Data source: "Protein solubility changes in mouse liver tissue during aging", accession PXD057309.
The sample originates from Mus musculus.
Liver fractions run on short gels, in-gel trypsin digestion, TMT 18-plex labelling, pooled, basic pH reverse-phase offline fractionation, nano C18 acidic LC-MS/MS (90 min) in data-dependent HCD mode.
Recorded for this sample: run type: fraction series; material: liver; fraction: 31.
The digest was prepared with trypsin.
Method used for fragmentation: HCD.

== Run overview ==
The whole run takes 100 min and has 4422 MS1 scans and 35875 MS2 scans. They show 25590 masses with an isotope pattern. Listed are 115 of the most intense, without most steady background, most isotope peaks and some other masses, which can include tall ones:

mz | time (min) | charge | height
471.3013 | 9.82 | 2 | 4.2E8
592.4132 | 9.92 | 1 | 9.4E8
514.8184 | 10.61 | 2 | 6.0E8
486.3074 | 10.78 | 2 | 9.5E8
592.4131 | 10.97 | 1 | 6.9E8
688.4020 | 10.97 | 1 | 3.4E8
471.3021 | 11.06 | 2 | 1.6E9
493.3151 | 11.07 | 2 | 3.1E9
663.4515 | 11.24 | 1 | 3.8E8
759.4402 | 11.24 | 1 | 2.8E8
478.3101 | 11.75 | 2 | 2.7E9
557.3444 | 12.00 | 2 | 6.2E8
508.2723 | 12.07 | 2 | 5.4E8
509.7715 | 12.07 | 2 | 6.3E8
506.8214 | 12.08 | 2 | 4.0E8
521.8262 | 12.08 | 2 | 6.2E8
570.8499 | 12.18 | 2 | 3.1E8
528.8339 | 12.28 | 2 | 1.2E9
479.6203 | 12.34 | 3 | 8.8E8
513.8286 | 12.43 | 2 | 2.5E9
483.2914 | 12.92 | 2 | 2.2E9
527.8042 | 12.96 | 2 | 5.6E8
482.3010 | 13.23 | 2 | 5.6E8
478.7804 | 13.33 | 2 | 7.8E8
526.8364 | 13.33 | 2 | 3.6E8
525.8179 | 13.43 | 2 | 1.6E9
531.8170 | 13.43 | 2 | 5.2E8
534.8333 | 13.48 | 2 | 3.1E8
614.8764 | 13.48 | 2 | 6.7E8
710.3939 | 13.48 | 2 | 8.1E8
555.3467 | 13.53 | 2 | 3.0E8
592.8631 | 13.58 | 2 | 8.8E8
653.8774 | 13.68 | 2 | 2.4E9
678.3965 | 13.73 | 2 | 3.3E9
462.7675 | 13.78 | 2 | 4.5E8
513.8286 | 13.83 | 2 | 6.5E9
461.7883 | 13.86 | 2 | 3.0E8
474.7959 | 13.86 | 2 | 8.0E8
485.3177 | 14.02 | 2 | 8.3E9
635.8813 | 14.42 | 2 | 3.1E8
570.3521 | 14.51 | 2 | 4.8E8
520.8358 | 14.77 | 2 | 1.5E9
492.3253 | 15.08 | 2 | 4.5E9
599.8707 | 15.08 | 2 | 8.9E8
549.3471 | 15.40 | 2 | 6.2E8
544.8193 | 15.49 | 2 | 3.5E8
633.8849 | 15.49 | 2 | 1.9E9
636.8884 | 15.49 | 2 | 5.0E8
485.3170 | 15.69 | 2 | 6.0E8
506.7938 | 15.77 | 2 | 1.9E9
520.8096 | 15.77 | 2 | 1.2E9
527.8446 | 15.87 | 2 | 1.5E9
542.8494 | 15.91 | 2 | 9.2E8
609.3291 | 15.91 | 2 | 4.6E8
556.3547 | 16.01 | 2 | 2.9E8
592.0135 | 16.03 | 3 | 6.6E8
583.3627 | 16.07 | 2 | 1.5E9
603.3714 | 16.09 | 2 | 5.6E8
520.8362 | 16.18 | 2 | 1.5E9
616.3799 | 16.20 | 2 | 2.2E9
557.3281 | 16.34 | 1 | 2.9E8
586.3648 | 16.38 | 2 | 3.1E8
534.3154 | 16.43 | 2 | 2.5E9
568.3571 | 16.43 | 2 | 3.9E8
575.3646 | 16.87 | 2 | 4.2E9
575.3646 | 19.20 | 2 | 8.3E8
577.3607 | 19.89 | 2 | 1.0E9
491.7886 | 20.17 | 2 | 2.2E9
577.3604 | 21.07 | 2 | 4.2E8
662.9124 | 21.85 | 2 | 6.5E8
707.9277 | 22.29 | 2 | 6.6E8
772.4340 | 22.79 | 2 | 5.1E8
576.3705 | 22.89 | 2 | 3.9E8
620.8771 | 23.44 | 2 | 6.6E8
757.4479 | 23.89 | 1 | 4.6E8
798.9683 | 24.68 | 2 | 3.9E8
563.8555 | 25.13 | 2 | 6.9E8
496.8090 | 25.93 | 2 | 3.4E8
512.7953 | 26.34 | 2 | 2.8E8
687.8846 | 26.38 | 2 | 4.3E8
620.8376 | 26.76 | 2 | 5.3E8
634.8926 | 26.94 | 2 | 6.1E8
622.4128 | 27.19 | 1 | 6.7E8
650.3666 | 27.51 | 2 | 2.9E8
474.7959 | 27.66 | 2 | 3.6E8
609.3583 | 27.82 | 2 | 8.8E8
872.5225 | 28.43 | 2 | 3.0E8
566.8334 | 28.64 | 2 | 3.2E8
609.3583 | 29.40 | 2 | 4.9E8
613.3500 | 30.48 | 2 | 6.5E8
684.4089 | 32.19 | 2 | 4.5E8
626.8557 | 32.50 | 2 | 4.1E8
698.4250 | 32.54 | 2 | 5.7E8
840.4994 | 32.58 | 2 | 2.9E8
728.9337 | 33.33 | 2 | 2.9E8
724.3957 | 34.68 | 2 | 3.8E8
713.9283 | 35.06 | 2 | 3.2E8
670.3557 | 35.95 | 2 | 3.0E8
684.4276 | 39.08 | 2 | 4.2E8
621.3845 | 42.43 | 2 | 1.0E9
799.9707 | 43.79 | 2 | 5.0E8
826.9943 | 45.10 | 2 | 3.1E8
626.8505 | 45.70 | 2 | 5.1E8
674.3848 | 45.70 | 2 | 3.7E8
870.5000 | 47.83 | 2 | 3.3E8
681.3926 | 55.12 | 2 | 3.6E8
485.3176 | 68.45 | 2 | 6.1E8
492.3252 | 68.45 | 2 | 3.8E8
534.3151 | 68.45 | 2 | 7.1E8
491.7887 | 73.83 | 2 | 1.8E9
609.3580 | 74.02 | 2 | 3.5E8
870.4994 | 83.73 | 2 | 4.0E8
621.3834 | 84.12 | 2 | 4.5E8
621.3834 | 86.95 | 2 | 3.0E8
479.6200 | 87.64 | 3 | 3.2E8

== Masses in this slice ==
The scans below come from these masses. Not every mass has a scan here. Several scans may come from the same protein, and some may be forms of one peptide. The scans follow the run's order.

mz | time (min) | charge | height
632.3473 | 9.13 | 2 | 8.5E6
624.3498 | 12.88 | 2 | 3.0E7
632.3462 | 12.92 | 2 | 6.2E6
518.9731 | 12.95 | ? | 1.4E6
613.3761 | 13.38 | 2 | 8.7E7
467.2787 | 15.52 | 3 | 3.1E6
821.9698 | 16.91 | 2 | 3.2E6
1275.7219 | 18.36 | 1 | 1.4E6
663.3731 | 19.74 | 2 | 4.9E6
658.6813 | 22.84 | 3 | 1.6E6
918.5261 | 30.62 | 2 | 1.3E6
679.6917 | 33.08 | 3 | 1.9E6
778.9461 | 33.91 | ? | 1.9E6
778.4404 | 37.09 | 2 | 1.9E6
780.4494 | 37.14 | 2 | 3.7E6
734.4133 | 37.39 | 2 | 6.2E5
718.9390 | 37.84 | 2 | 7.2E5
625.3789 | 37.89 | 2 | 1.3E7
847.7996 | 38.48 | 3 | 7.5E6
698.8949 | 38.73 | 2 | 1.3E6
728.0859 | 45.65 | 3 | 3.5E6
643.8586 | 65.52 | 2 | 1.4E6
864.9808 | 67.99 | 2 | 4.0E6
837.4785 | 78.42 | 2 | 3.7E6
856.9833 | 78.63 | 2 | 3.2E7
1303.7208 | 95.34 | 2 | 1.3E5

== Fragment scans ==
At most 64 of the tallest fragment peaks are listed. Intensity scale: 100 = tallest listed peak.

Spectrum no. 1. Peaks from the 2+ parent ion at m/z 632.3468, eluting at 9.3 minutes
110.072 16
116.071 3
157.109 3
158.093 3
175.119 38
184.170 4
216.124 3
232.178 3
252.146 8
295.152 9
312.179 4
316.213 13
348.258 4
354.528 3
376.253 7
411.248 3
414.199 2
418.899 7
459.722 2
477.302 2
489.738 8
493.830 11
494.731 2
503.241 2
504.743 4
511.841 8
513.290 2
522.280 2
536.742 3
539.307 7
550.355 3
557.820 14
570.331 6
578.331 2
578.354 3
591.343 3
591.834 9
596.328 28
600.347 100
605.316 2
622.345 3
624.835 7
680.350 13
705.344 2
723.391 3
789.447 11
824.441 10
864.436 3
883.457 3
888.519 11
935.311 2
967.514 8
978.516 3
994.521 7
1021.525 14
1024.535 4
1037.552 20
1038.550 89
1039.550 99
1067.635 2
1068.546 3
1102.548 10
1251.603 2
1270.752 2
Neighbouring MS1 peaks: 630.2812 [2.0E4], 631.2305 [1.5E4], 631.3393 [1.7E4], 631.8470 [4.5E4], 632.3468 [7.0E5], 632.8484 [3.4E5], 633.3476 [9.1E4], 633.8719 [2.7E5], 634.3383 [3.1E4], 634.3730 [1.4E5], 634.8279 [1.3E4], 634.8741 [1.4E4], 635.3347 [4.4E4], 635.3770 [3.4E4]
Peptide candidates:
  [+304.2071]-ATTM[+15.9949]QVHR	fairly high
Ion assignments: 175.119 -> y1, 312.179 -> y2, 411.248 -> y3, 539.307 -> y4, 376.253 -> b1, 477.302 -> b2, 578.354 -> b3, 157.109 -> y1-H2O, 158.093 -> y1-NH3, 295.152 -> y2-NH3, 522.280 -> y4-NH3, 622.345 -> y5-CH4SO, 723.391 -> y6-CH4SO, 824.441 -> y7-CH4SO, 789.447 -> b5-CH4SO, 888.519 -> b6-CH4SO, 348.258 -> a1, 550.355 -> a3, 600.347 -> prec-CH4SO++, 110.072 -> imm. H

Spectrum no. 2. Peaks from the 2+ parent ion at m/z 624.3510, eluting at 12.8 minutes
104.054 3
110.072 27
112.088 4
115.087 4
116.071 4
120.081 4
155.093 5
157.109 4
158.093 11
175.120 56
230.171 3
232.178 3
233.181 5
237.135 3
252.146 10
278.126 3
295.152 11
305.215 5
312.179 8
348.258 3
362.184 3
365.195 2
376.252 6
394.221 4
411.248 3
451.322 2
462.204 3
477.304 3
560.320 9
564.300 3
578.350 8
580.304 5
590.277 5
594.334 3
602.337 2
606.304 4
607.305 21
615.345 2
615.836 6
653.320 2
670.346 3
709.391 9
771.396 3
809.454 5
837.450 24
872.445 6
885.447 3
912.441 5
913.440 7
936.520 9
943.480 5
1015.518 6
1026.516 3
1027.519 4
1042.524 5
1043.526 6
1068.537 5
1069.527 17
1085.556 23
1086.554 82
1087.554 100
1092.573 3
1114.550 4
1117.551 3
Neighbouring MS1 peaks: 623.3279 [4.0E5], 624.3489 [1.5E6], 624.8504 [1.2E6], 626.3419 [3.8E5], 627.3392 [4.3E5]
Against scan 1, this peptide measures about 15.99 Da lighter. Recurring here: that scan's b1, b2, b3, y1, y2 and y3.
Peptide candidates:
  [+304.2071]-ATTMQVHR	high
Ion assignments: 175.120 -> y1, 312.179 -> y2, 411.248 -> y3, 670.346 -> y5, 771.396 -> y6, 872.445 -> y7, 376.252 -> b1, 477.304 -> b2, 578.350 -> b3, 709.391 -> b4, 837.450 -> b5, 936.520 -> b6, 157.109 -> y1-H2O, 158.093 -> y1-NH3, 295.152 -> y2-NH3, 394.221 -> y3-NH3, 653.320 -> y5-NH3, 348.258 -> a1, 809.454 -> a5, 615.345 -> prec-H2O++, 615.836 -> prec-NH3++, 365.195 -> internal-QVH, 462.204 -> internal-TTMQ, 104.054 -> imm. M, 110.072 -> imm. H, 112.088 -> imm. R-NH3, 305.215 -> cleaved tag

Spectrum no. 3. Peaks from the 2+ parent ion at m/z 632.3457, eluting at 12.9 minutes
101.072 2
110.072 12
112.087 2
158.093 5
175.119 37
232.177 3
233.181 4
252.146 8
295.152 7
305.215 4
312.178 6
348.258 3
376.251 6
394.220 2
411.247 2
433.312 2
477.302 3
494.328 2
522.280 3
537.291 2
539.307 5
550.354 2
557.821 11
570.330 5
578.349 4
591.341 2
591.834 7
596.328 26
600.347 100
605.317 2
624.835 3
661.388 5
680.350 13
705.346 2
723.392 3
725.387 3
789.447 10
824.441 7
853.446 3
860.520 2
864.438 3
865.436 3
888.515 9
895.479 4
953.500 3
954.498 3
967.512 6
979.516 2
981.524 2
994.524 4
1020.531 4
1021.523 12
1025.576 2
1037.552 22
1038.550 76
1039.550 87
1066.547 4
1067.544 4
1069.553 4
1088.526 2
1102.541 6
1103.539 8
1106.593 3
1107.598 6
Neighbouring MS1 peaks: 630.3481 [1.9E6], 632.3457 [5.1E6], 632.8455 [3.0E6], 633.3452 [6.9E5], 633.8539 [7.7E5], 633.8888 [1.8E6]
The same precursor as scan 1, but 4 min later. Recurring here: that scan's b1, b2, b3, y1, y2, y3 and y4.
Peptide candidates:
  [+304.2071]-ATTM[+15.9949]QVHR	high
Ion assignments: 175.119 -> y1, 312.178 -> y2, 411.247 -> y3, 539.307 -> y4, 376.251 -> b1, 477.302 -> b2, 578.349 -> b3, 725.387 -> b4, 853.446 -> b5, 158.093 -> y1-NH3, 295.152 -> y2-NH3, 394.220 -> y3-NH3, 522.280 -> y4-NH3, 723.392 -> y6-CH4SO, 824.441 -> y7-CH4SO, 661.388 -> b4-CH4SO, 789.447 -> b5-CH4SO, 888.515 -> b6-CH4SO, 1025.576 -> b7-CH4SO, 348.258 -> a1, 550.354 -> a3, 600.347 -> prec-CH4SO++, 101.072 -> imm. Q, 110.072 -> imm. H, 112.087 -> imm. R-NH3, 305.215 -> cleaved tag

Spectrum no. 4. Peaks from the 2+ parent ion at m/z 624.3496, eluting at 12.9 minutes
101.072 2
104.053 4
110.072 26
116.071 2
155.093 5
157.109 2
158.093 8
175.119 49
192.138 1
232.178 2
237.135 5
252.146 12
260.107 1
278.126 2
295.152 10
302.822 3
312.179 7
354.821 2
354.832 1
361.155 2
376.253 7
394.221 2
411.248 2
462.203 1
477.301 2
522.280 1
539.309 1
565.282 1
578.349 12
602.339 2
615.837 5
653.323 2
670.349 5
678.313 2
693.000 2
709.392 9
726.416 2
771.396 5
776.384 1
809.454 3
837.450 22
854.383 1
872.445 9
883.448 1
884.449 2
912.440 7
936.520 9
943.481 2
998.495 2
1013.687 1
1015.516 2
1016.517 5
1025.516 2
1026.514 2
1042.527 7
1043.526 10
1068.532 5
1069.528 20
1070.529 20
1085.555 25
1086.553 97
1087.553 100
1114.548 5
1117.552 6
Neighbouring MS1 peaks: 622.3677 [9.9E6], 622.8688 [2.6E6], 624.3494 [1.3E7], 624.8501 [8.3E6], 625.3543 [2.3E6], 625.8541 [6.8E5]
The same precursor as scan 2 and at about the same time. Recurring here: scan 2's b5, b6, y1, y2, y3, y5, y6 and y7.
Peptide candidates:
  [+304.2071]-ATTMQVHR	high
Ion assignments: 175.119 -> y1, 312.179 -> y2, 411.248 -> y3, 539.309 -> y4, 670.349 -> y5, 771.396 -> y6, 872.445 -> y7, 376.253 -> b1, 477.301 -> b2, 578.349 -> b3, 709.392 -> b4, 837.450 -> b5, 936.520 -> b6, 157.109 -> y1-H2O, 158.093 -> y1-NH3, 295.152 -> y2-NH3, 394.221 -> y3-NH3, 522.280 -> y4-NH3, 653.323 -> y5-NH3, 809.454 -> a5, 615.837 -> prec-NH3++, 361.155 -> internal-TMQ, 462.203 -> internal-TTMQ, 101.072 -> imm. Q, 104.053 -> imm. M, 110.072 -> imm. H

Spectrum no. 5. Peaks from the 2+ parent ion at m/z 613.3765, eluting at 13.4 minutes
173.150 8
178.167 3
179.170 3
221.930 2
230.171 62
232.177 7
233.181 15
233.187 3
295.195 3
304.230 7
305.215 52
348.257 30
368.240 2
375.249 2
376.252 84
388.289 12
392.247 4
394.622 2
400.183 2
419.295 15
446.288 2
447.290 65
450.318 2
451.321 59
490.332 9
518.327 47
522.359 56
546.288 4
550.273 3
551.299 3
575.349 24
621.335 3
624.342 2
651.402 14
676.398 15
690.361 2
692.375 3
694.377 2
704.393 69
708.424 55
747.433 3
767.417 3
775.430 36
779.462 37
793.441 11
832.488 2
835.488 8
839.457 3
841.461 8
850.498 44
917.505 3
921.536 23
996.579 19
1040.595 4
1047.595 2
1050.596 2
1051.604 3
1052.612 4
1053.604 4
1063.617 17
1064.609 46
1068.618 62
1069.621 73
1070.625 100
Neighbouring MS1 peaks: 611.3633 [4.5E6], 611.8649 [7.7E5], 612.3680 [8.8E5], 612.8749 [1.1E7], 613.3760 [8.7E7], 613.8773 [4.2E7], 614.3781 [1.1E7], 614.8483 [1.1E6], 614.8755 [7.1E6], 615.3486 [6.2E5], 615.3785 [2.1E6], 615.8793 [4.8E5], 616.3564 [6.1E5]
Peptide candidates:
  [+304.2071]-AAAGEAK[+304.2071]	high
Ion assignments: 451.321 -> y1, 522.359 -> y2, 651.402 -> y3, 708.424 -> y4, 779.462 -> y5, 850.498 -> y6, 376.252 -> b1, 447.290 -> b2, 518.327 -> b3, 575.349 -> b4, 704.393 -> b5, 775.430 -> b6, 832.488 -> y6-H2O, 348.257 -> a1, 419.295 -> a2, 490.332 -> a3, 676.398 -> a5, 747.433 -> a6, 305.215 -> cleaved tag

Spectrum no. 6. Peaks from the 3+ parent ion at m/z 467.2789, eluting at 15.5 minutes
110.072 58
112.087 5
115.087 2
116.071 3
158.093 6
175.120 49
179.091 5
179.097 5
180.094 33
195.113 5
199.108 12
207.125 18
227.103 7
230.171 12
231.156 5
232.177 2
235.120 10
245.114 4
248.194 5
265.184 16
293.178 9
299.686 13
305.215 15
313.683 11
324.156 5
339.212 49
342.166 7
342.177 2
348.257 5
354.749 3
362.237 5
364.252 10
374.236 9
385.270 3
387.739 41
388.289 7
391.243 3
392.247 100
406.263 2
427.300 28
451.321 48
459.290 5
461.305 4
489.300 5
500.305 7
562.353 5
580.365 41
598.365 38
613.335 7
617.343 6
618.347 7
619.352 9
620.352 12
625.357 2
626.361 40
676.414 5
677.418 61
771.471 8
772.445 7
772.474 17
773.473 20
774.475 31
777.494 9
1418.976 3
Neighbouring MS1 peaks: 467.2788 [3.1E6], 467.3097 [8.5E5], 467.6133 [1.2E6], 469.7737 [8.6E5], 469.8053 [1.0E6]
Peptide candidates:
  [+304.2071]-SPHPPEK[+304.2071]	high
Ion assignments: 451.321 -> y1, 580.365 -> y2, 677.418 -> y3, 339.212 -> y3++, 774.475 -> y4, 387.739 -> y4++, 392.247 -> b1, 489.300 -> b2, 626.361 -> b3, 313.683 -> b3++, 562.353 -> y2-H2O, 364.252 -> a1, 461.305 -> a2, 598.365 -> a3, 195.113 -> internal-PP, 199.108 -> internal-PE-CO, 207.125 -> internal-PH-CO, 227.103 -> internal-PE, 235.120 -> internal-PH, 324.156 -> internal-PPE, 110.072 -> imm. H, 305.215 -> cleaved tag

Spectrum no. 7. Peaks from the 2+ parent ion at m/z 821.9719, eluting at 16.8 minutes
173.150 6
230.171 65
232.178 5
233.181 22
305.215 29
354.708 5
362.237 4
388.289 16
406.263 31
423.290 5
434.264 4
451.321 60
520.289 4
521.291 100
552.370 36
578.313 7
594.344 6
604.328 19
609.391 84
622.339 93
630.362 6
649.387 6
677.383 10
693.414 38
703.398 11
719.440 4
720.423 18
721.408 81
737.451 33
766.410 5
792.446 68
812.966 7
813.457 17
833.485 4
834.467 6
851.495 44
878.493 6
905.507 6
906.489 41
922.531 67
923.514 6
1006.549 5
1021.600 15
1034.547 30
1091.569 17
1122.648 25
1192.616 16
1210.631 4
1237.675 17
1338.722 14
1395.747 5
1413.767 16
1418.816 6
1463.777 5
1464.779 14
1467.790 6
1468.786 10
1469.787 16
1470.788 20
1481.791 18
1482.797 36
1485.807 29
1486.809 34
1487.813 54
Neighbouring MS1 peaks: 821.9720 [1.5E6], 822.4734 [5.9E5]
Peptide candidates:
  [+304.2071]-TDTVANQGTK[+304.2071]	high
Ion assignments: 451.321 -> y1, 552.370 -> y2, 609.391 -> y3, 737.451 -> y4, 851.495 -> y5, 922.531 -> y6, 1021.600 -> y7, 1122.648 -> y8, 1237.675 -> y9, 406.263 -> b1, 521.291 -> b2, 622.339 -> b3, 721.408 -> b4, 792.446 -> b5, 906.489 -> b6, 1034.547 -> b7, 1091.569 -> b8, 1192.616 -> b9, 719.440 -> y4-H2O, 720.423 -> y4-NH3, 833.485 -> y5-H2O, 834.467 -> y5-NH3, 905.507 -> y6-NH3, 604.328 -> b3-H2O, 703.398 -> b4-H2O, 594.344 -> a3, 693.414 -> a4, 878.493 -> a6, 1006.549 -> a7, 812.966 -> prec-H2O++, 813.457 -> prec-NH3++, 305.215 -> cleaved tag

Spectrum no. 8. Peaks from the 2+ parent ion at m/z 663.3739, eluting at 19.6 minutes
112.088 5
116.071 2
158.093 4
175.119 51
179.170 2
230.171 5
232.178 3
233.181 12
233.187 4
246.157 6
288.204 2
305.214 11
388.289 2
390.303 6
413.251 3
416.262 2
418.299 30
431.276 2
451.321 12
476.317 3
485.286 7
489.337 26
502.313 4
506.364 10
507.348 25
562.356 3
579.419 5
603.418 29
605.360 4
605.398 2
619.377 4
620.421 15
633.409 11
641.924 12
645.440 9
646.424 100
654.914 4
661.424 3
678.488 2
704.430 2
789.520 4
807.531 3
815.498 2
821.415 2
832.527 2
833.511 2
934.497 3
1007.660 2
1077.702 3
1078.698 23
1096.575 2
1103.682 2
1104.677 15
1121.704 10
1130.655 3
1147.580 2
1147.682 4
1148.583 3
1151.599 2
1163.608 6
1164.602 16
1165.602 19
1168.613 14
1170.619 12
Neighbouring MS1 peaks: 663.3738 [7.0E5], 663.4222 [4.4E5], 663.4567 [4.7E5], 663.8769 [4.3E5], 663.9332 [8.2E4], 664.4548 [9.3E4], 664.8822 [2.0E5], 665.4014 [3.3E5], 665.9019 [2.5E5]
Peptide candidates:
  [+304.2071]-SLNTGSSSIR	fairly high
Ion assignments: 175.119 -> y1, 288.204 -> y2, 821.415 -> y8, 934.497 -> y9, 619.377 -> b3, 158.093 -> y1-NH3, 112.088 -> imm. R-NH3, 305.214 -> cleaved tag

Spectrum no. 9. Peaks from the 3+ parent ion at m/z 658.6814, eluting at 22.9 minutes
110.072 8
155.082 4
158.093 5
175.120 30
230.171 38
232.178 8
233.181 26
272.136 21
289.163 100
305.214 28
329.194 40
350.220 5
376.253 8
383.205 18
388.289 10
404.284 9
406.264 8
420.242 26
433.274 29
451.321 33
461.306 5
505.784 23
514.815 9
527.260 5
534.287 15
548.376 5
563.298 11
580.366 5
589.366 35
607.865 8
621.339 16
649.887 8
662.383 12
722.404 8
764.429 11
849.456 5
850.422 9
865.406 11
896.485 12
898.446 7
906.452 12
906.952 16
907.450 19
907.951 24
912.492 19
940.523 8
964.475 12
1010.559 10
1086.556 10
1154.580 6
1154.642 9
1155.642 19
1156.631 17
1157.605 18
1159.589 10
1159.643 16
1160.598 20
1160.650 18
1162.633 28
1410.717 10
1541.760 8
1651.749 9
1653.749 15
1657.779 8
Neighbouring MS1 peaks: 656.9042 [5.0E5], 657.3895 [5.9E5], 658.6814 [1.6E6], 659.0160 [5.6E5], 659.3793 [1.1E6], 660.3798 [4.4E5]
Peptide candidates:
  [+304.2071]-QMGIDDSSK[+304.2071]DNR	high
Ion assignments: 175.120 -> y1, 289.163 -> y2, 1010.559 -> y6, 505.784 -> y6++, 563.298 -> y7++, 1410.717 -> y10, 1541.760 -> y11, 433.274 -> b1, 621.339 -> b3, 849.456 -> b5, 964.475 -> b6, 158.093 -> y1-NH3, 272.136 -> y2-NH3, 662.383 -> internal-K[+304.2071]DN, 722.404 -> internal-DSSK[+304.2071], 305.214 -> cleaved tag

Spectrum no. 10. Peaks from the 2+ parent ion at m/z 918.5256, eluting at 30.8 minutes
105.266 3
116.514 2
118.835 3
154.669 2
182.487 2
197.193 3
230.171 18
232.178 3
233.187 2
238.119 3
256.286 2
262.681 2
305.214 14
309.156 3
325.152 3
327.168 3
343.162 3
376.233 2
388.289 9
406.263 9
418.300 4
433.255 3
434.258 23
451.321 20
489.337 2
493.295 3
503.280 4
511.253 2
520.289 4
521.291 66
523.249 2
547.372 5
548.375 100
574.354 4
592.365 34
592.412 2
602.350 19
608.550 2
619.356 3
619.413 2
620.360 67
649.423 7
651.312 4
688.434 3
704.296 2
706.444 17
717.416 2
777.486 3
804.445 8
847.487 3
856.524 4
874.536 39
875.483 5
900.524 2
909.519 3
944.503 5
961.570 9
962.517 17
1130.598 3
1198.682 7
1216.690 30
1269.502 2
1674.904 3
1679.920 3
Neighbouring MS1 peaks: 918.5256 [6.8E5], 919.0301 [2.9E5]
Peptide candidates:
  [+304.2071]-ESVPSASPAGTPK[+304.2071]	high
Ion assignments: 451.321 -> y1, 548.375 -> y2, 649.423 -> y3, 706.444 -> y4, 777.486 -> y5, 874.536 -> y6, 961.570 -> y7, 1216.690 -> y10, 434.258 -> b1, 521.291 -> b2, 620.360 -> b3, 717.416 -> b4, 804.445 -> b5, 875.483 -> b6, 962.517 -> b7, 1130.598 -> b9, 688.434 -> y4-H2O, 856.524 -> y6-H2O, 1198.682 -> y10-H2O, 503.280 -> b2-H2O, 602.350 -> b3-H2O, 944.503 -> b7-H2O, 406.263 -> a1, 493.295 -> a2, 592.365 -> a3, 847.487 -> a6, 909.519 -> prec-H2O++, 327.168 -> internal-ASPA, 343.162 -> internal-PSAS, 511.253 -> internal-PSASPA, 305.214 -> cleaved tag

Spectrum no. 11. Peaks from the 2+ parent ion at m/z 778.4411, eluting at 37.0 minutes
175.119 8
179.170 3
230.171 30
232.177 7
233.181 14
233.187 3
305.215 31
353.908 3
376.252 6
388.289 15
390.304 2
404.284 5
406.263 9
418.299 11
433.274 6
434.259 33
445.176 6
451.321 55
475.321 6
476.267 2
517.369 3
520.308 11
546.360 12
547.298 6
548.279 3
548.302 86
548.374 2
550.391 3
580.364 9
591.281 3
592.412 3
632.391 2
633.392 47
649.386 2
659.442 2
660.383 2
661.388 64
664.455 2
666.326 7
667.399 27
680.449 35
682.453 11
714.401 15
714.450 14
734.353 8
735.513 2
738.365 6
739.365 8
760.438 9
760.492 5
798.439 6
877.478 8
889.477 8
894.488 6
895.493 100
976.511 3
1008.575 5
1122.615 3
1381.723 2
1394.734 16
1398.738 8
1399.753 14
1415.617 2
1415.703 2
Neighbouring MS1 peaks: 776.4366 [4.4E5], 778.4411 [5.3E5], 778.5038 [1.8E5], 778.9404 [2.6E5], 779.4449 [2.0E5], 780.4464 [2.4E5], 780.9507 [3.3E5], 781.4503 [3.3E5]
Peptide candidates:
  [+304.2071]-ENIPMSEK[+304.2071]	high
Ion assignments: 451.321 -> y1, 580.364 -> y2, 667.399 -> y3, 798.439 -> y4, 895.493 -> y5, 1008.575 -> y6, 1122.615 -> y7, 434.259 -> b1, 548.302 -> b2, 661.388 -> b3, 889.477 -> b5, 976.511 -> b6, 649.386 -> y3-H2O, 877.478 -> y5-H2O, 406.263 -> a1, 520.308 -> a2, 633.392 -> a3, 445.176 -> internal-PMSE, 305.215 -> cleaved tag

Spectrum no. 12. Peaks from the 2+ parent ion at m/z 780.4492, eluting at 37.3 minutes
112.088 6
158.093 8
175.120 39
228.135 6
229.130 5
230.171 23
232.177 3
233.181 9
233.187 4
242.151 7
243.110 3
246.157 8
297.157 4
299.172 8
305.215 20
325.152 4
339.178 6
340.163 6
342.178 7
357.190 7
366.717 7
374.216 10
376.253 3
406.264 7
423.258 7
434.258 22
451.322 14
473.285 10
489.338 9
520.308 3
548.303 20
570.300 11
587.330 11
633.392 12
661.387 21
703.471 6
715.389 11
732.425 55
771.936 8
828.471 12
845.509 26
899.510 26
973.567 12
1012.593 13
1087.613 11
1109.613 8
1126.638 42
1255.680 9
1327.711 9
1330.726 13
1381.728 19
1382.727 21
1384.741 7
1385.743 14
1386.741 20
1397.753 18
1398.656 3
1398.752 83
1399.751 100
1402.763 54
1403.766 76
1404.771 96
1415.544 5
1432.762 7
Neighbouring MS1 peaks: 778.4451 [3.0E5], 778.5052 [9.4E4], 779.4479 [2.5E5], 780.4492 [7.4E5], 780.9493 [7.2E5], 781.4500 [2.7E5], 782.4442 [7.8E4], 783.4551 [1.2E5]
Peptide candidates:
  [+304.2071]-ENLALQNVQAR	high
Ion assignments: 175.120 -> y1, 246.157 -> y2, 374.216 -> y3, 473.285 -> y4, 587.330 -> y5, 715.389 -> y6, 828.471 -> y7, 899.510 -> y8, 1012.593 -> y9, 1126.638 -> y10, 434.258 -> b1, 548.303 -> b2, 661.387 -> b3, 732.425 -> b4, 845.509 -> b5, 973.567 -> b6, 1087.613 -> b7, 158.093 -> y1-NH3, 229.130 -> y2-NH3, 357.190 -> y3-NH3, 570.300 -> y5-NH3, 1109.613 -> y10-NH3, 406.264 -> a1, 520.308 -> a2, 633.392 -> a3, 771.936 -> prec-NH3++, 299.172 -> internal-NLA, 342.178 -> internal-QNV, 112.088 -> imm. R-NH3, 305.215 -> cleaved tag

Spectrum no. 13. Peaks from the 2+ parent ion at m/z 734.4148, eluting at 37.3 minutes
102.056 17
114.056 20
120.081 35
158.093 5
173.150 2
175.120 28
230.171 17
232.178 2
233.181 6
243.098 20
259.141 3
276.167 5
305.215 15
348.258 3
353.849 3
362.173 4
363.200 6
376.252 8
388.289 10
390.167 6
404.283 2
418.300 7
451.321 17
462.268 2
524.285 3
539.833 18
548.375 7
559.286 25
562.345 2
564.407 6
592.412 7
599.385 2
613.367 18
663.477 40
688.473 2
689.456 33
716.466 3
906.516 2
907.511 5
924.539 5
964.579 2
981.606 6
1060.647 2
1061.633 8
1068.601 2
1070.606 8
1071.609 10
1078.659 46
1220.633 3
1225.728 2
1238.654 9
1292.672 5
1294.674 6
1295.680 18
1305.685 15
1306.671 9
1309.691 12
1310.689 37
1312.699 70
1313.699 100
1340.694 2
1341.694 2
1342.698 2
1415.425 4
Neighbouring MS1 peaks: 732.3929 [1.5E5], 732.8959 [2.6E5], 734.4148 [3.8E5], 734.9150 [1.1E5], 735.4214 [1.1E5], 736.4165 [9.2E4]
Peptide candidates:
  [+42.0106]-AEFPSK[+304.2071]VSTR	high
Ion assignments: 175.120 -> y1, 276.167 -> y2, 363.200 -> y3, 462.268 -> y4, 981.606 -> y6, 1078.659 -> y7, 539.833 -> y7++, 1225.728 -> y8, 613.367 -> y8++, 114.056 -> b1, 243.098 -> b2, 390.167 -> b3, 158.093 -> y1-NH3, 259.141 -> y2-NH3, 964.579 -> y6-NH3, 1060.647 -> y7-H2O, 1061.633 -> y7-NH3, 362.173 -> a3, 716.466 -> internal-PSK[+304.2071]V, 102.056 -> imm. E, 120.081 -> imm. F, 305.215 -> cleaved tag

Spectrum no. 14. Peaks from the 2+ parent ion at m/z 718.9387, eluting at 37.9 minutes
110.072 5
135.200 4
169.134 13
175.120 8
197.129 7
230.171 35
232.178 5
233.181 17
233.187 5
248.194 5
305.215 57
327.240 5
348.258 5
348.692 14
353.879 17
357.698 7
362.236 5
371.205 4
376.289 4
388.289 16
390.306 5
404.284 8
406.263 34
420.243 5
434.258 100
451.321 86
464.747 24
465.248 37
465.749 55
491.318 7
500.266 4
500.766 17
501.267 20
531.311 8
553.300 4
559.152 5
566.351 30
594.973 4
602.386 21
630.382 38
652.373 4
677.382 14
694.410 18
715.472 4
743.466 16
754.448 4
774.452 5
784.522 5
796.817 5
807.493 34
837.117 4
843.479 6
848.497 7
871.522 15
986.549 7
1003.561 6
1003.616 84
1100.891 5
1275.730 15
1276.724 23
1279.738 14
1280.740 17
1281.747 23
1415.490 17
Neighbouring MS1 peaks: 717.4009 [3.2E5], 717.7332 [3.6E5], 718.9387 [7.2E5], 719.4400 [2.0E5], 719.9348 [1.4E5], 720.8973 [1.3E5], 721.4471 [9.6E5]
Peptide candidates:
  [+304.2071]-EPVLQDK[+304.2071]	high
Ion assignments: 451.321 -> y1, 566.351 -> y2, 694.410 -> y3, 807.493 -> y4, 1003.616 -> y6, 434.258 -> b1, 531.311 -> b2, 630.382 -> b3, 743.466 -> b4, 871.522 -> b5, 986.549 -> b6, 677.382 -> y3-NH3, 406.263 -> a1, 602.386 -> a3, 715.472 -> a4, 169.134 -> internal-PV-CO, 197.129 -> internal-PV, 553.300 -> internal-PVLQD, 305.215 -> cleaved tag

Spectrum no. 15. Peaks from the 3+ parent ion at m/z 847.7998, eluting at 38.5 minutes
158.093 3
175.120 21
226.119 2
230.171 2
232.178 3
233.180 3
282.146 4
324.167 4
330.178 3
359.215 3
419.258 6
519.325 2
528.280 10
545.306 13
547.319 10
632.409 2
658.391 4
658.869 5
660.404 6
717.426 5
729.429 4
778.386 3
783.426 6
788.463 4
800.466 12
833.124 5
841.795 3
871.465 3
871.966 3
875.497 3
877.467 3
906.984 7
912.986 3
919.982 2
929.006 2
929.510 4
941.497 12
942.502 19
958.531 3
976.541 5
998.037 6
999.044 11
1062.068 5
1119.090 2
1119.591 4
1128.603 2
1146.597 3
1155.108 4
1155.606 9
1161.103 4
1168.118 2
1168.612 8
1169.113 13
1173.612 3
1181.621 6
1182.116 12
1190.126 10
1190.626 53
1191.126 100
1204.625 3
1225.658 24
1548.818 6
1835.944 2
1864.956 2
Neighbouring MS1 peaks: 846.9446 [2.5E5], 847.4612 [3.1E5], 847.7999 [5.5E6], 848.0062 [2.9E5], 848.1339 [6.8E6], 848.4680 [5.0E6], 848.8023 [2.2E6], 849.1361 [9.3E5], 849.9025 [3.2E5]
Peptide candidates:
  [+304.2071]-NQLGASTPSRPQAEAALPTTAR	high
Ion assignments: 175.120 -> y1, 545.306 -> y5, 658.391 -> y6, 729.429 -> y7, 800.466 -> y8, 929.510 -> y9, 1128.603 -> y11, 1225.658 -> y12, 783.426 -> y15++, 877.467 -> y17++, 912.986 -> y18++, 941.497 -> y19++, 998.037 -> y20++, 1062.068 -> y21++, 419.258 -> b1, 547.319 -> b2, 660.404 -> b3, 717.426 -> b4, 788.463 -> b5, 875.497 -> b6, 976.541 -> b7, 658.869 -> b10++, 871.465 -> b14++, 906.984 -> b15++, 942.502 -> b16++, 999.044 -> b17++, 158.093 -> y1-NH3, 330.178 -> y3-NH3, 528.280 -> y5-NH3, 1548.818 -> y15-NH3, 1864.956 -> y19-NH3, 958.531 -> b7-H2O, 519.325 -> a2, 632.409 -> a3, 841.795 -> prec-H2O+++, 226.119 -> internal-PQ, 871.966 -> b14++ iso1

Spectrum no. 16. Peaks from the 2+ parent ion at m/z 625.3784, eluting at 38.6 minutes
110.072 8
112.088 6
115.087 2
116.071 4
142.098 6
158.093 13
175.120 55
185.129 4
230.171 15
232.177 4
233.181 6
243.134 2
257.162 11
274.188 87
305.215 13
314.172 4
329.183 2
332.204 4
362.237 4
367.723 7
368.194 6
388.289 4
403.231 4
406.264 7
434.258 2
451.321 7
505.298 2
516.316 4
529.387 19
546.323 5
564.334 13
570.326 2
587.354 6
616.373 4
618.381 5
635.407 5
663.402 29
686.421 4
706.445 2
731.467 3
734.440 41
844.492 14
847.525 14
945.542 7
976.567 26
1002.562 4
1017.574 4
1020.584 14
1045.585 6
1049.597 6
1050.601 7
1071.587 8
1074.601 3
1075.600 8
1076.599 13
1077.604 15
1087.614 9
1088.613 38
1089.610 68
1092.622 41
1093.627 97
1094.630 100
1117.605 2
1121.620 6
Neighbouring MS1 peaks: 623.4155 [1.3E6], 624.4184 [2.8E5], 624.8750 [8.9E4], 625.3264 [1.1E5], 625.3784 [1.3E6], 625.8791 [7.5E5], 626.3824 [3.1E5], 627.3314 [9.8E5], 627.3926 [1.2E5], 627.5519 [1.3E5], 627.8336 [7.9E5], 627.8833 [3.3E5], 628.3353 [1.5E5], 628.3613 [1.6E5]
Peptide candidates:
  [+304.2071]-TGTVALEVR	high
Ion assignments: 175.120 -> y1, 274.188 -> y2, 403.231 -> y3, 516.316 -> y4, 587.354 -> y5, 686.421 -> y6, 844.492 -> y8, 406.264 -> b1, 564.334 -> b3, 663.402 -> b4, 734.440 -> b5, 847.525 -> b6, 976.567 -> b7, 158.093 -> y1-NH3, 257.162 -> y2-NH3, 570.326 -> y5-NH3, 546.323 -> b3-H2O, 635.407 -> a4, 706.445 -> a5, 616.373 -> prec-H2O++, 314.172 -> internal-ALE, 329.183 -> internal-GTVA, 112.088 -> imm. R-NH3, 305.215 -> cleaved tag

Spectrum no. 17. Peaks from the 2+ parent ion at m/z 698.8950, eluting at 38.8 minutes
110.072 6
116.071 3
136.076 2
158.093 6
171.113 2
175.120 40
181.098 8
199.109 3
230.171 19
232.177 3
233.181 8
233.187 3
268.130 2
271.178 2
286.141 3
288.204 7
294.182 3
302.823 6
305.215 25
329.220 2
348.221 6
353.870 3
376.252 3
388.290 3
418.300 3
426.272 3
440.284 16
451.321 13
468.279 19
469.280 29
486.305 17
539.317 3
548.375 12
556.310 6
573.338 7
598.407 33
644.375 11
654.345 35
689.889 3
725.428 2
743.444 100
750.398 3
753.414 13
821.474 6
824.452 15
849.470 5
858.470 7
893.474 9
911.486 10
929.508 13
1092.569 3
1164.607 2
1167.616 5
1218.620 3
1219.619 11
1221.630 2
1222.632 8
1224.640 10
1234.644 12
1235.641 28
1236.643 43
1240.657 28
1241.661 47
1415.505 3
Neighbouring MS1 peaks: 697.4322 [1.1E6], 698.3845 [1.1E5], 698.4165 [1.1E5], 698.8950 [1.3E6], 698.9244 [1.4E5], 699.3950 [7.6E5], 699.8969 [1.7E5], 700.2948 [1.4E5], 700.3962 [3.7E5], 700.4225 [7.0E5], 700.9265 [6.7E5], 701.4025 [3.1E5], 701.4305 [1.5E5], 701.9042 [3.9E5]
Peptide candidates:
  [+304.2071]-YADVASPTLR	high
Ion assignments: 175.120 -> y1, 288.204 -> y2, 486.305 -> y4, 573.338 -> y5, 644.375 -> y6, 743.444 -> y7, 858.470 -> y8, 929.508 -> y9, 468.279 -> b1, 539.317 -> b2, 654.345 -> b3, 753.414 -> b4, 824.452 -> b5, 911.486 -> b6, 158.093 -> y1-NH3, 271.178 -> y2-NH3, 469.280 -> y4-NH3, 556.310 -> y5-NH3, 725.428 -> y7-H2O, 893.474 -> b6-H2O, 440.284 -> a1, 689.889 -> prec-H2O++, 171.113 -> internal-VA, 181.098 -> internal-PT-H2O, 199.109 -> internal-PT, 286.141 -> internal-ADV, 136.076 -> imm. Y, 305.215 -> cleaved tag

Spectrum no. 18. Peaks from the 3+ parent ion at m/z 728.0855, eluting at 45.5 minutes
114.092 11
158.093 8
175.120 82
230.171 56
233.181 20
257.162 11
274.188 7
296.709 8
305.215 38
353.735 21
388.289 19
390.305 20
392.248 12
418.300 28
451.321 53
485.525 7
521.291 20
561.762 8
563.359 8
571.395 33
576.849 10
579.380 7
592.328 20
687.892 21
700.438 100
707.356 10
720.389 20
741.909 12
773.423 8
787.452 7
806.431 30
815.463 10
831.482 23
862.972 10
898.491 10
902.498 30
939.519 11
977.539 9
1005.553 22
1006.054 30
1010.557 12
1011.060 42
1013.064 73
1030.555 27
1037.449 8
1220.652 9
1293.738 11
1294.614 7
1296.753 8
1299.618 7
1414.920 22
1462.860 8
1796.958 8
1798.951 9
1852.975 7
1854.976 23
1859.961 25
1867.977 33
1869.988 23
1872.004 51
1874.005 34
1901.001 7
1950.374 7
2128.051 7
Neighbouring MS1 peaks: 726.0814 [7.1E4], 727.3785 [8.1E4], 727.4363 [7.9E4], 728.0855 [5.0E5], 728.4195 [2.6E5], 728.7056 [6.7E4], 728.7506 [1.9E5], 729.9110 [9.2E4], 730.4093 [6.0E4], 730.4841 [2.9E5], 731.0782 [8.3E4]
Peptide candidates:
  [+304.2071]-SEAQK[+304.2071]QSDELALVR	high
Ion assignments: 175.120 -> y1, 274.188 -> y2, 571.395 -> y5, 700.438 -> y6, 815.463 -> y7, 902.498 -> y8, 1030.555 -> y9, 1462.860 -> y10, 831.482 -> y12++, 392.248 -> b1, 521.291 -> b2, 592.328 -> b3, 720.389 -> b4, 576.849 -> b5++, 741.909 -> b8++, 806.431 -> b9++, 862.972 -> b10++, 898.491 -> b11++, 158.093 -> y1-NH3, 257.162 -> y2-NH3, 787.452 -> y11-NH3++, 305.215 -> cleaved tag

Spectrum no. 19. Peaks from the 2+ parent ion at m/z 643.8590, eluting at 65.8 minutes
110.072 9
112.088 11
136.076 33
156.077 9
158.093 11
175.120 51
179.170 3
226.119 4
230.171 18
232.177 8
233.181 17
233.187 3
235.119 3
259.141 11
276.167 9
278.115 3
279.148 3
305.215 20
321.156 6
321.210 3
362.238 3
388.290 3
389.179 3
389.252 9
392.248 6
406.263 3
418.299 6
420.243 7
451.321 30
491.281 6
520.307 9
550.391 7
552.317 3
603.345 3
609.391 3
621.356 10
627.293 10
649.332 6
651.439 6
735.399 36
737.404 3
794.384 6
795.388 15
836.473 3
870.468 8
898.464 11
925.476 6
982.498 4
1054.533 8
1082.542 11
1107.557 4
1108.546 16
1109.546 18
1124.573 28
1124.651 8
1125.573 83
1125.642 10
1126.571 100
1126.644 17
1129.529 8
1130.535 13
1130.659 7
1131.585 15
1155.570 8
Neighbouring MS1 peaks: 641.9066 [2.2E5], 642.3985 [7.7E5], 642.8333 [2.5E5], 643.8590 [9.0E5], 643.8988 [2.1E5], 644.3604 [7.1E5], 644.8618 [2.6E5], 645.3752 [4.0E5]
Peptide candidates:
  [+304.2071]-GSATNYITR	high
Ion assignments: 175.120 -> y1, 276.167 -> y2, 389.252 -> y3, 552.317 -> y4, 925.476 -> y8, 362.238 -> b1, 520.307 -> b3, 621.356 -> b4, 735.399 -> b5, 898.464 -> b6, 158.093 -> y1-NH3, 259.141 -> y2-NH3, 649.332 -> y5-NH3, 603.345 -> b4-H2O, 870.468 -> a6, 112.088 -> imm. R-NH3, 136.076 -> imm. Y, 305.215 -> cleaved tag

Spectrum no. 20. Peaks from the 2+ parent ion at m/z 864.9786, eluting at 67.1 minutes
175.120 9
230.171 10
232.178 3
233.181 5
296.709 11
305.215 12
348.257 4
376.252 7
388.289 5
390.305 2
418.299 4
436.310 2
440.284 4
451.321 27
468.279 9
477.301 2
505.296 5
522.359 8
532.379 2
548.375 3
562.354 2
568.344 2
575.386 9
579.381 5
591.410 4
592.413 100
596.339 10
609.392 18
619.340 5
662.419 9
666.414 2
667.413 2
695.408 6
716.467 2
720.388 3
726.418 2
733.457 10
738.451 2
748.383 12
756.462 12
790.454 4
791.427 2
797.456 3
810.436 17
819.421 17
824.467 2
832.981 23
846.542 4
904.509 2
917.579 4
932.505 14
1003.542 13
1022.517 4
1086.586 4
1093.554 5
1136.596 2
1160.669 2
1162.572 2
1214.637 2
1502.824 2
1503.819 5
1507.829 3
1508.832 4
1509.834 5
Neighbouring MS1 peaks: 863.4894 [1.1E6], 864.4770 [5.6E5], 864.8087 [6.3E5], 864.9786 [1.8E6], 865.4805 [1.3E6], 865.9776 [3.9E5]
Peptide candidates:
  [+304.2071]-AENEALAM[+15.9949]QK[+304.2071]	high
Ion assignments: 451.321 -> y1, 579.381 -> y2, 726.418 -> y3, 797.456 -> y4, 376.252 -> b1, 505.296 -> b2, 619.340 -> b3, 748.383 -> b4, 819.421 -> b5, 932.505 -> b6, 1003.542 -> b7, 562.354 -> y2-NH3, 662.419 -> y3-CH4SO, 733.457 -> y4-CH4SO, 846.542 -> y5-CH4SO, 917.579 -> y6-CH4SO, 1160.669 -> y8-CH4SO, 1086.586 -> b8-CH4SO, 1214.637 -> b9-CH4SO, 348.257 -> a1, 477.301 -> a2, 720.388 -> a4, 791.427 -> a5, 904.509 -> a6, 832.981 -> prec-CH4SO++, 305.215 -> cleaved tag

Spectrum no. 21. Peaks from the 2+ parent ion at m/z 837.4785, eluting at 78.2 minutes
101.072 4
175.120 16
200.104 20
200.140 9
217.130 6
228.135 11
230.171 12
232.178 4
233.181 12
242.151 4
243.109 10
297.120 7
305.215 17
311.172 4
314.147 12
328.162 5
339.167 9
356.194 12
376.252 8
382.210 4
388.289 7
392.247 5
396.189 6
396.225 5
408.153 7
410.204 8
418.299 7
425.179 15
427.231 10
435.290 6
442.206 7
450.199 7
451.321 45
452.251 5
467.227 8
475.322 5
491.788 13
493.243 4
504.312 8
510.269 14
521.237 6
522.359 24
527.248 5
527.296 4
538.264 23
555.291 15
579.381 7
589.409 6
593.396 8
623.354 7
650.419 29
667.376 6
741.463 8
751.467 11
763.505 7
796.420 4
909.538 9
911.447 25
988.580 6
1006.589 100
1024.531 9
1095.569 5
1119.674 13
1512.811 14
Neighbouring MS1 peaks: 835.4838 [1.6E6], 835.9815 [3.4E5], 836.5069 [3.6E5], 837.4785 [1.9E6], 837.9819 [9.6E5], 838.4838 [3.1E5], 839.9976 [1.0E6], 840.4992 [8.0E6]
Peptide candidates:
  [+304.2071]-AQYEDIAQK[+304.2071]	high
Ion assignments: 451.321 -> y1, 579.381 -> y2, 650.419 -> y3, 763.505 -> y4, 376.252 -> b1, 504.312 -> b2, 667.376 -> b3, 796.420 -> b4, 911.447 -> b5, 1024.531 -> b6, 1095.569 -> b7, 101.072 -> imm. Q, 305.215 -> cleaved tag

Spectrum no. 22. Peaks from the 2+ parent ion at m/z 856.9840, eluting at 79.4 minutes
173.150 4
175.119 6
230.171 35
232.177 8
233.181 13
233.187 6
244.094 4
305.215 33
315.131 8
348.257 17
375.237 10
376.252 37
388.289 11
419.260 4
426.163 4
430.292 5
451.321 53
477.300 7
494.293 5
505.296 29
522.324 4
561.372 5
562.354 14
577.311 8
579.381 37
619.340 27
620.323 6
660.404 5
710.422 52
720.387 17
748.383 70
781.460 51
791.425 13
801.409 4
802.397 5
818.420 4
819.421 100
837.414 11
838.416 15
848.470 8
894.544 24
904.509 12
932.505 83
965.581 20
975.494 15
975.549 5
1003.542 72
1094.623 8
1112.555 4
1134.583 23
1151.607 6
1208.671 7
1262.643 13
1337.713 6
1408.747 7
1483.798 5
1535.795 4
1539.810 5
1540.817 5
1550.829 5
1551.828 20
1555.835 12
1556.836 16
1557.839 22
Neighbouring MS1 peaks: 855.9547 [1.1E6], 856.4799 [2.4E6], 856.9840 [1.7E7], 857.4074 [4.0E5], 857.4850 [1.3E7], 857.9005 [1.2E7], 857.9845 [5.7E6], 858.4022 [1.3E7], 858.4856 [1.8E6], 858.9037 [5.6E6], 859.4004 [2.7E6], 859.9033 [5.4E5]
Against scan 20, this peptide measures about 15.99 Da lighter. Recurring here: scan 20's b2, b3, b4, b5, b6, b7, y1 and y2. Moved by the same mass: that scan's y3 to 710.422, y4 to 781.460.
Peptide candidates:
  [+304.2071]-AENEALAMQK[+304.2071]	high
Ion assignments: 451.321 -> y1, 579.381 -> y2, 710.422 -> y3, 781.460 -> y4, 894.544 -> y5, 965.581 -> y6, 1094.623 -> y7, 1208.671 -> y8, 1337.713 -> y9, 376.252 -> b1, 505.296 -> b2, 619.340 -> b3, 748.383 -> b4, 819.421 -> b5, 932.505 -> b6, 1003.542 -> b7, 1134.583 -> b8, 1262.643 -> b9, 561.372 -> y2-H2O, 562.354 -> y2-NH3, 801.409 -> b5-H2O, 802.397 -> b5-NH3, 348.257 -> a1, 477.300 -> a2, 720.387 -> a4, 791.425 -> a5, 904.509 -> a6, 975.549 -> a7, 848.470 -> prec-NH3++, 244.094 -> internal-EN, 315.131 -> internal-NEA, 305.215 -> cleaved tag

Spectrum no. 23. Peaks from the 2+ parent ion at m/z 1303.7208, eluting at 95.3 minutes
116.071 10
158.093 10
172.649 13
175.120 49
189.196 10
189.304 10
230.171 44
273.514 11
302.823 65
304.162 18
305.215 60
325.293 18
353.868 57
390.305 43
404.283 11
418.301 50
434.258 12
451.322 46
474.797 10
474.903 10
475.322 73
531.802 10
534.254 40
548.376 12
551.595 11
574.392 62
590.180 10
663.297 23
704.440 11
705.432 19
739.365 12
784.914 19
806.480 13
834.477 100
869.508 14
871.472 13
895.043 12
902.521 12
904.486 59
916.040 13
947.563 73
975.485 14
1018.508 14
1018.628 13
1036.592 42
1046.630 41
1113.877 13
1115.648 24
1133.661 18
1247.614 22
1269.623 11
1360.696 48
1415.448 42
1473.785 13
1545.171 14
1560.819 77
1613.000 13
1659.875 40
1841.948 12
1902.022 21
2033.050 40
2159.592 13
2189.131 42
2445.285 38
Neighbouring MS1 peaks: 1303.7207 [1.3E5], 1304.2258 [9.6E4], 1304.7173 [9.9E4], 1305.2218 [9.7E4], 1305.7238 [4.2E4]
Peptide candidates:
  [+304.2071]-LGVMELVSLLTQIIEETEER	high
Ion assignments: 175.120 -> y1, 304.162 -> y2, 534.254 -> y4, 663.297 -> y5, 1018.508 -> y8, 1247.614 -> y10, 1360.696 -> y11, 1473.785 -> y12, 1560.819 -> y13, 1659.875 -> y14, 1902.022 -> y16, 2033.050 -> y17, 2189.131 -> y19, 418.301 -> b1, 475.322 -> b2, 574.392 -> b3, 705.432 -> b4, 834.477 -> b5, 947.563 -> b6, 1046.630 -> b7, 1133.661 -> b8, 158.093 -> y1-NH3, 1115.648 -> b8-H2O, 390.305 -> a1, 806.480 -> a5, 1018.628 -> a7, 305.215 -> cleaved tag

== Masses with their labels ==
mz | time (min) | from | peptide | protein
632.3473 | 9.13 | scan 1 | [+304.2071]-ATTM[+15.9949]QVHR | Eppk1
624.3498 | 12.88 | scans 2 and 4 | [+304.2071]-ATTMQVHR | Eppk1
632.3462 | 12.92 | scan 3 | [+304.2071]-ATTM[+15.9949]QVHR | Eppk1
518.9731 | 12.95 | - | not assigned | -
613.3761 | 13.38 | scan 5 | [+304.2071]-AAAGEAK[+304.2071] | Rrbp1
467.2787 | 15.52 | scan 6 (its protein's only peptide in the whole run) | [+304.2071]-SPHPPEK[+304.2071] | Apom (rests on one peptide)
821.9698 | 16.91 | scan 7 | [+304.2071]-TDTVANQGTK[+304.2071] | Rrbp1
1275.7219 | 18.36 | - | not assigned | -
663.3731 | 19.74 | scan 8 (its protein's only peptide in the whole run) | [+304.2071]-SLNTGSSSIR | Trafd1 (rests on one peptide)
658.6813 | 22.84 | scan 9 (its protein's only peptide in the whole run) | [+304.2071]-QMGIDDSSK[+304.2071]DNR | Adcy6 (rests on one peptide)
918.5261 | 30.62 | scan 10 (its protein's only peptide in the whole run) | [+304.2071]-ESVPSASPAGTPK[+304.2071] | Vps13d (rests on one peptide)
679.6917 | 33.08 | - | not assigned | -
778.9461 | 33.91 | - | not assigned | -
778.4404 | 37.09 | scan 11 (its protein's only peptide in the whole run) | [+304.2071]-ENIPMSEK[+304.2071] | Cyp2c38 (rests on one peptide)
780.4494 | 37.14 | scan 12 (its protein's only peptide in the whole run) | [+304.2071]-ENLALQNVQAR | Nadsyn1 (rests on one peptide)
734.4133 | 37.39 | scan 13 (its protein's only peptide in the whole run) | [+42.0106]-AEFPSK[+304.2071]VSTR | Pllp (rests on one peptide)
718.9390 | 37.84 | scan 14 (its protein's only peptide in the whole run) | [+304.2071]-EPVLQDK[+304.2071] | Dcaf1 (rests on one peptide)
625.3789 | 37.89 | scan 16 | [+304.2071]-TGTVALEVR | Fasn
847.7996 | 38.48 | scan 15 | [+304.2071]-NQLGASTPSRPQAEAALPTTAR | Eppk1
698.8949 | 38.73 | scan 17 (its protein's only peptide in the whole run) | [+304.2071]-YADVASPTLR | Nav2 (rests on one peptide)
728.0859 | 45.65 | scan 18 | [+304.2071]-SEAQK[+304.2071]QSDELALVR | Rrbp1
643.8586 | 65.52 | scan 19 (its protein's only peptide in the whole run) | [+304.2071]-GSATNYITR | Pes1 (rests on one peptide)
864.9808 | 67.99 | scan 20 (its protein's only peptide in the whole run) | [+304.2071]-AENEALAM[+15.9949]QK[+304.2071] | Bcap31 (rests on one peptide)
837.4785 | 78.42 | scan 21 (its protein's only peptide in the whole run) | [+304.2071]-AQYEDIAQK[+304.2071] | Krt76 (or a close relative), a contaminant (rests on one peptide)
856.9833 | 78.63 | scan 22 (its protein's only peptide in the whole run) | [+304.2071]-AENEALAMQK[+304.2071] | Bcap31 (rests on one peptide)
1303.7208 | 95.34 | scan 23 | [+304.2071]-LGVMELVSLLTQIIEETEER | Eppk1

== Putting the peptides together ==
- Scans 1, 2, 3, 4, 15 and 23: 3 peptides of Epiplakin (Eppk1, Q8R0W0). These scans cover residues 27-48, 2629-2636 and 2672-2691 of its 6548 residues.
- Scans 5, 7 and 18: 3 peptides of Ribosome-binding protein 1 (Rrbp1, Q99PL5). These scans cover residues 743-752, 940-946 and 1441-1454 of its 1605 residues.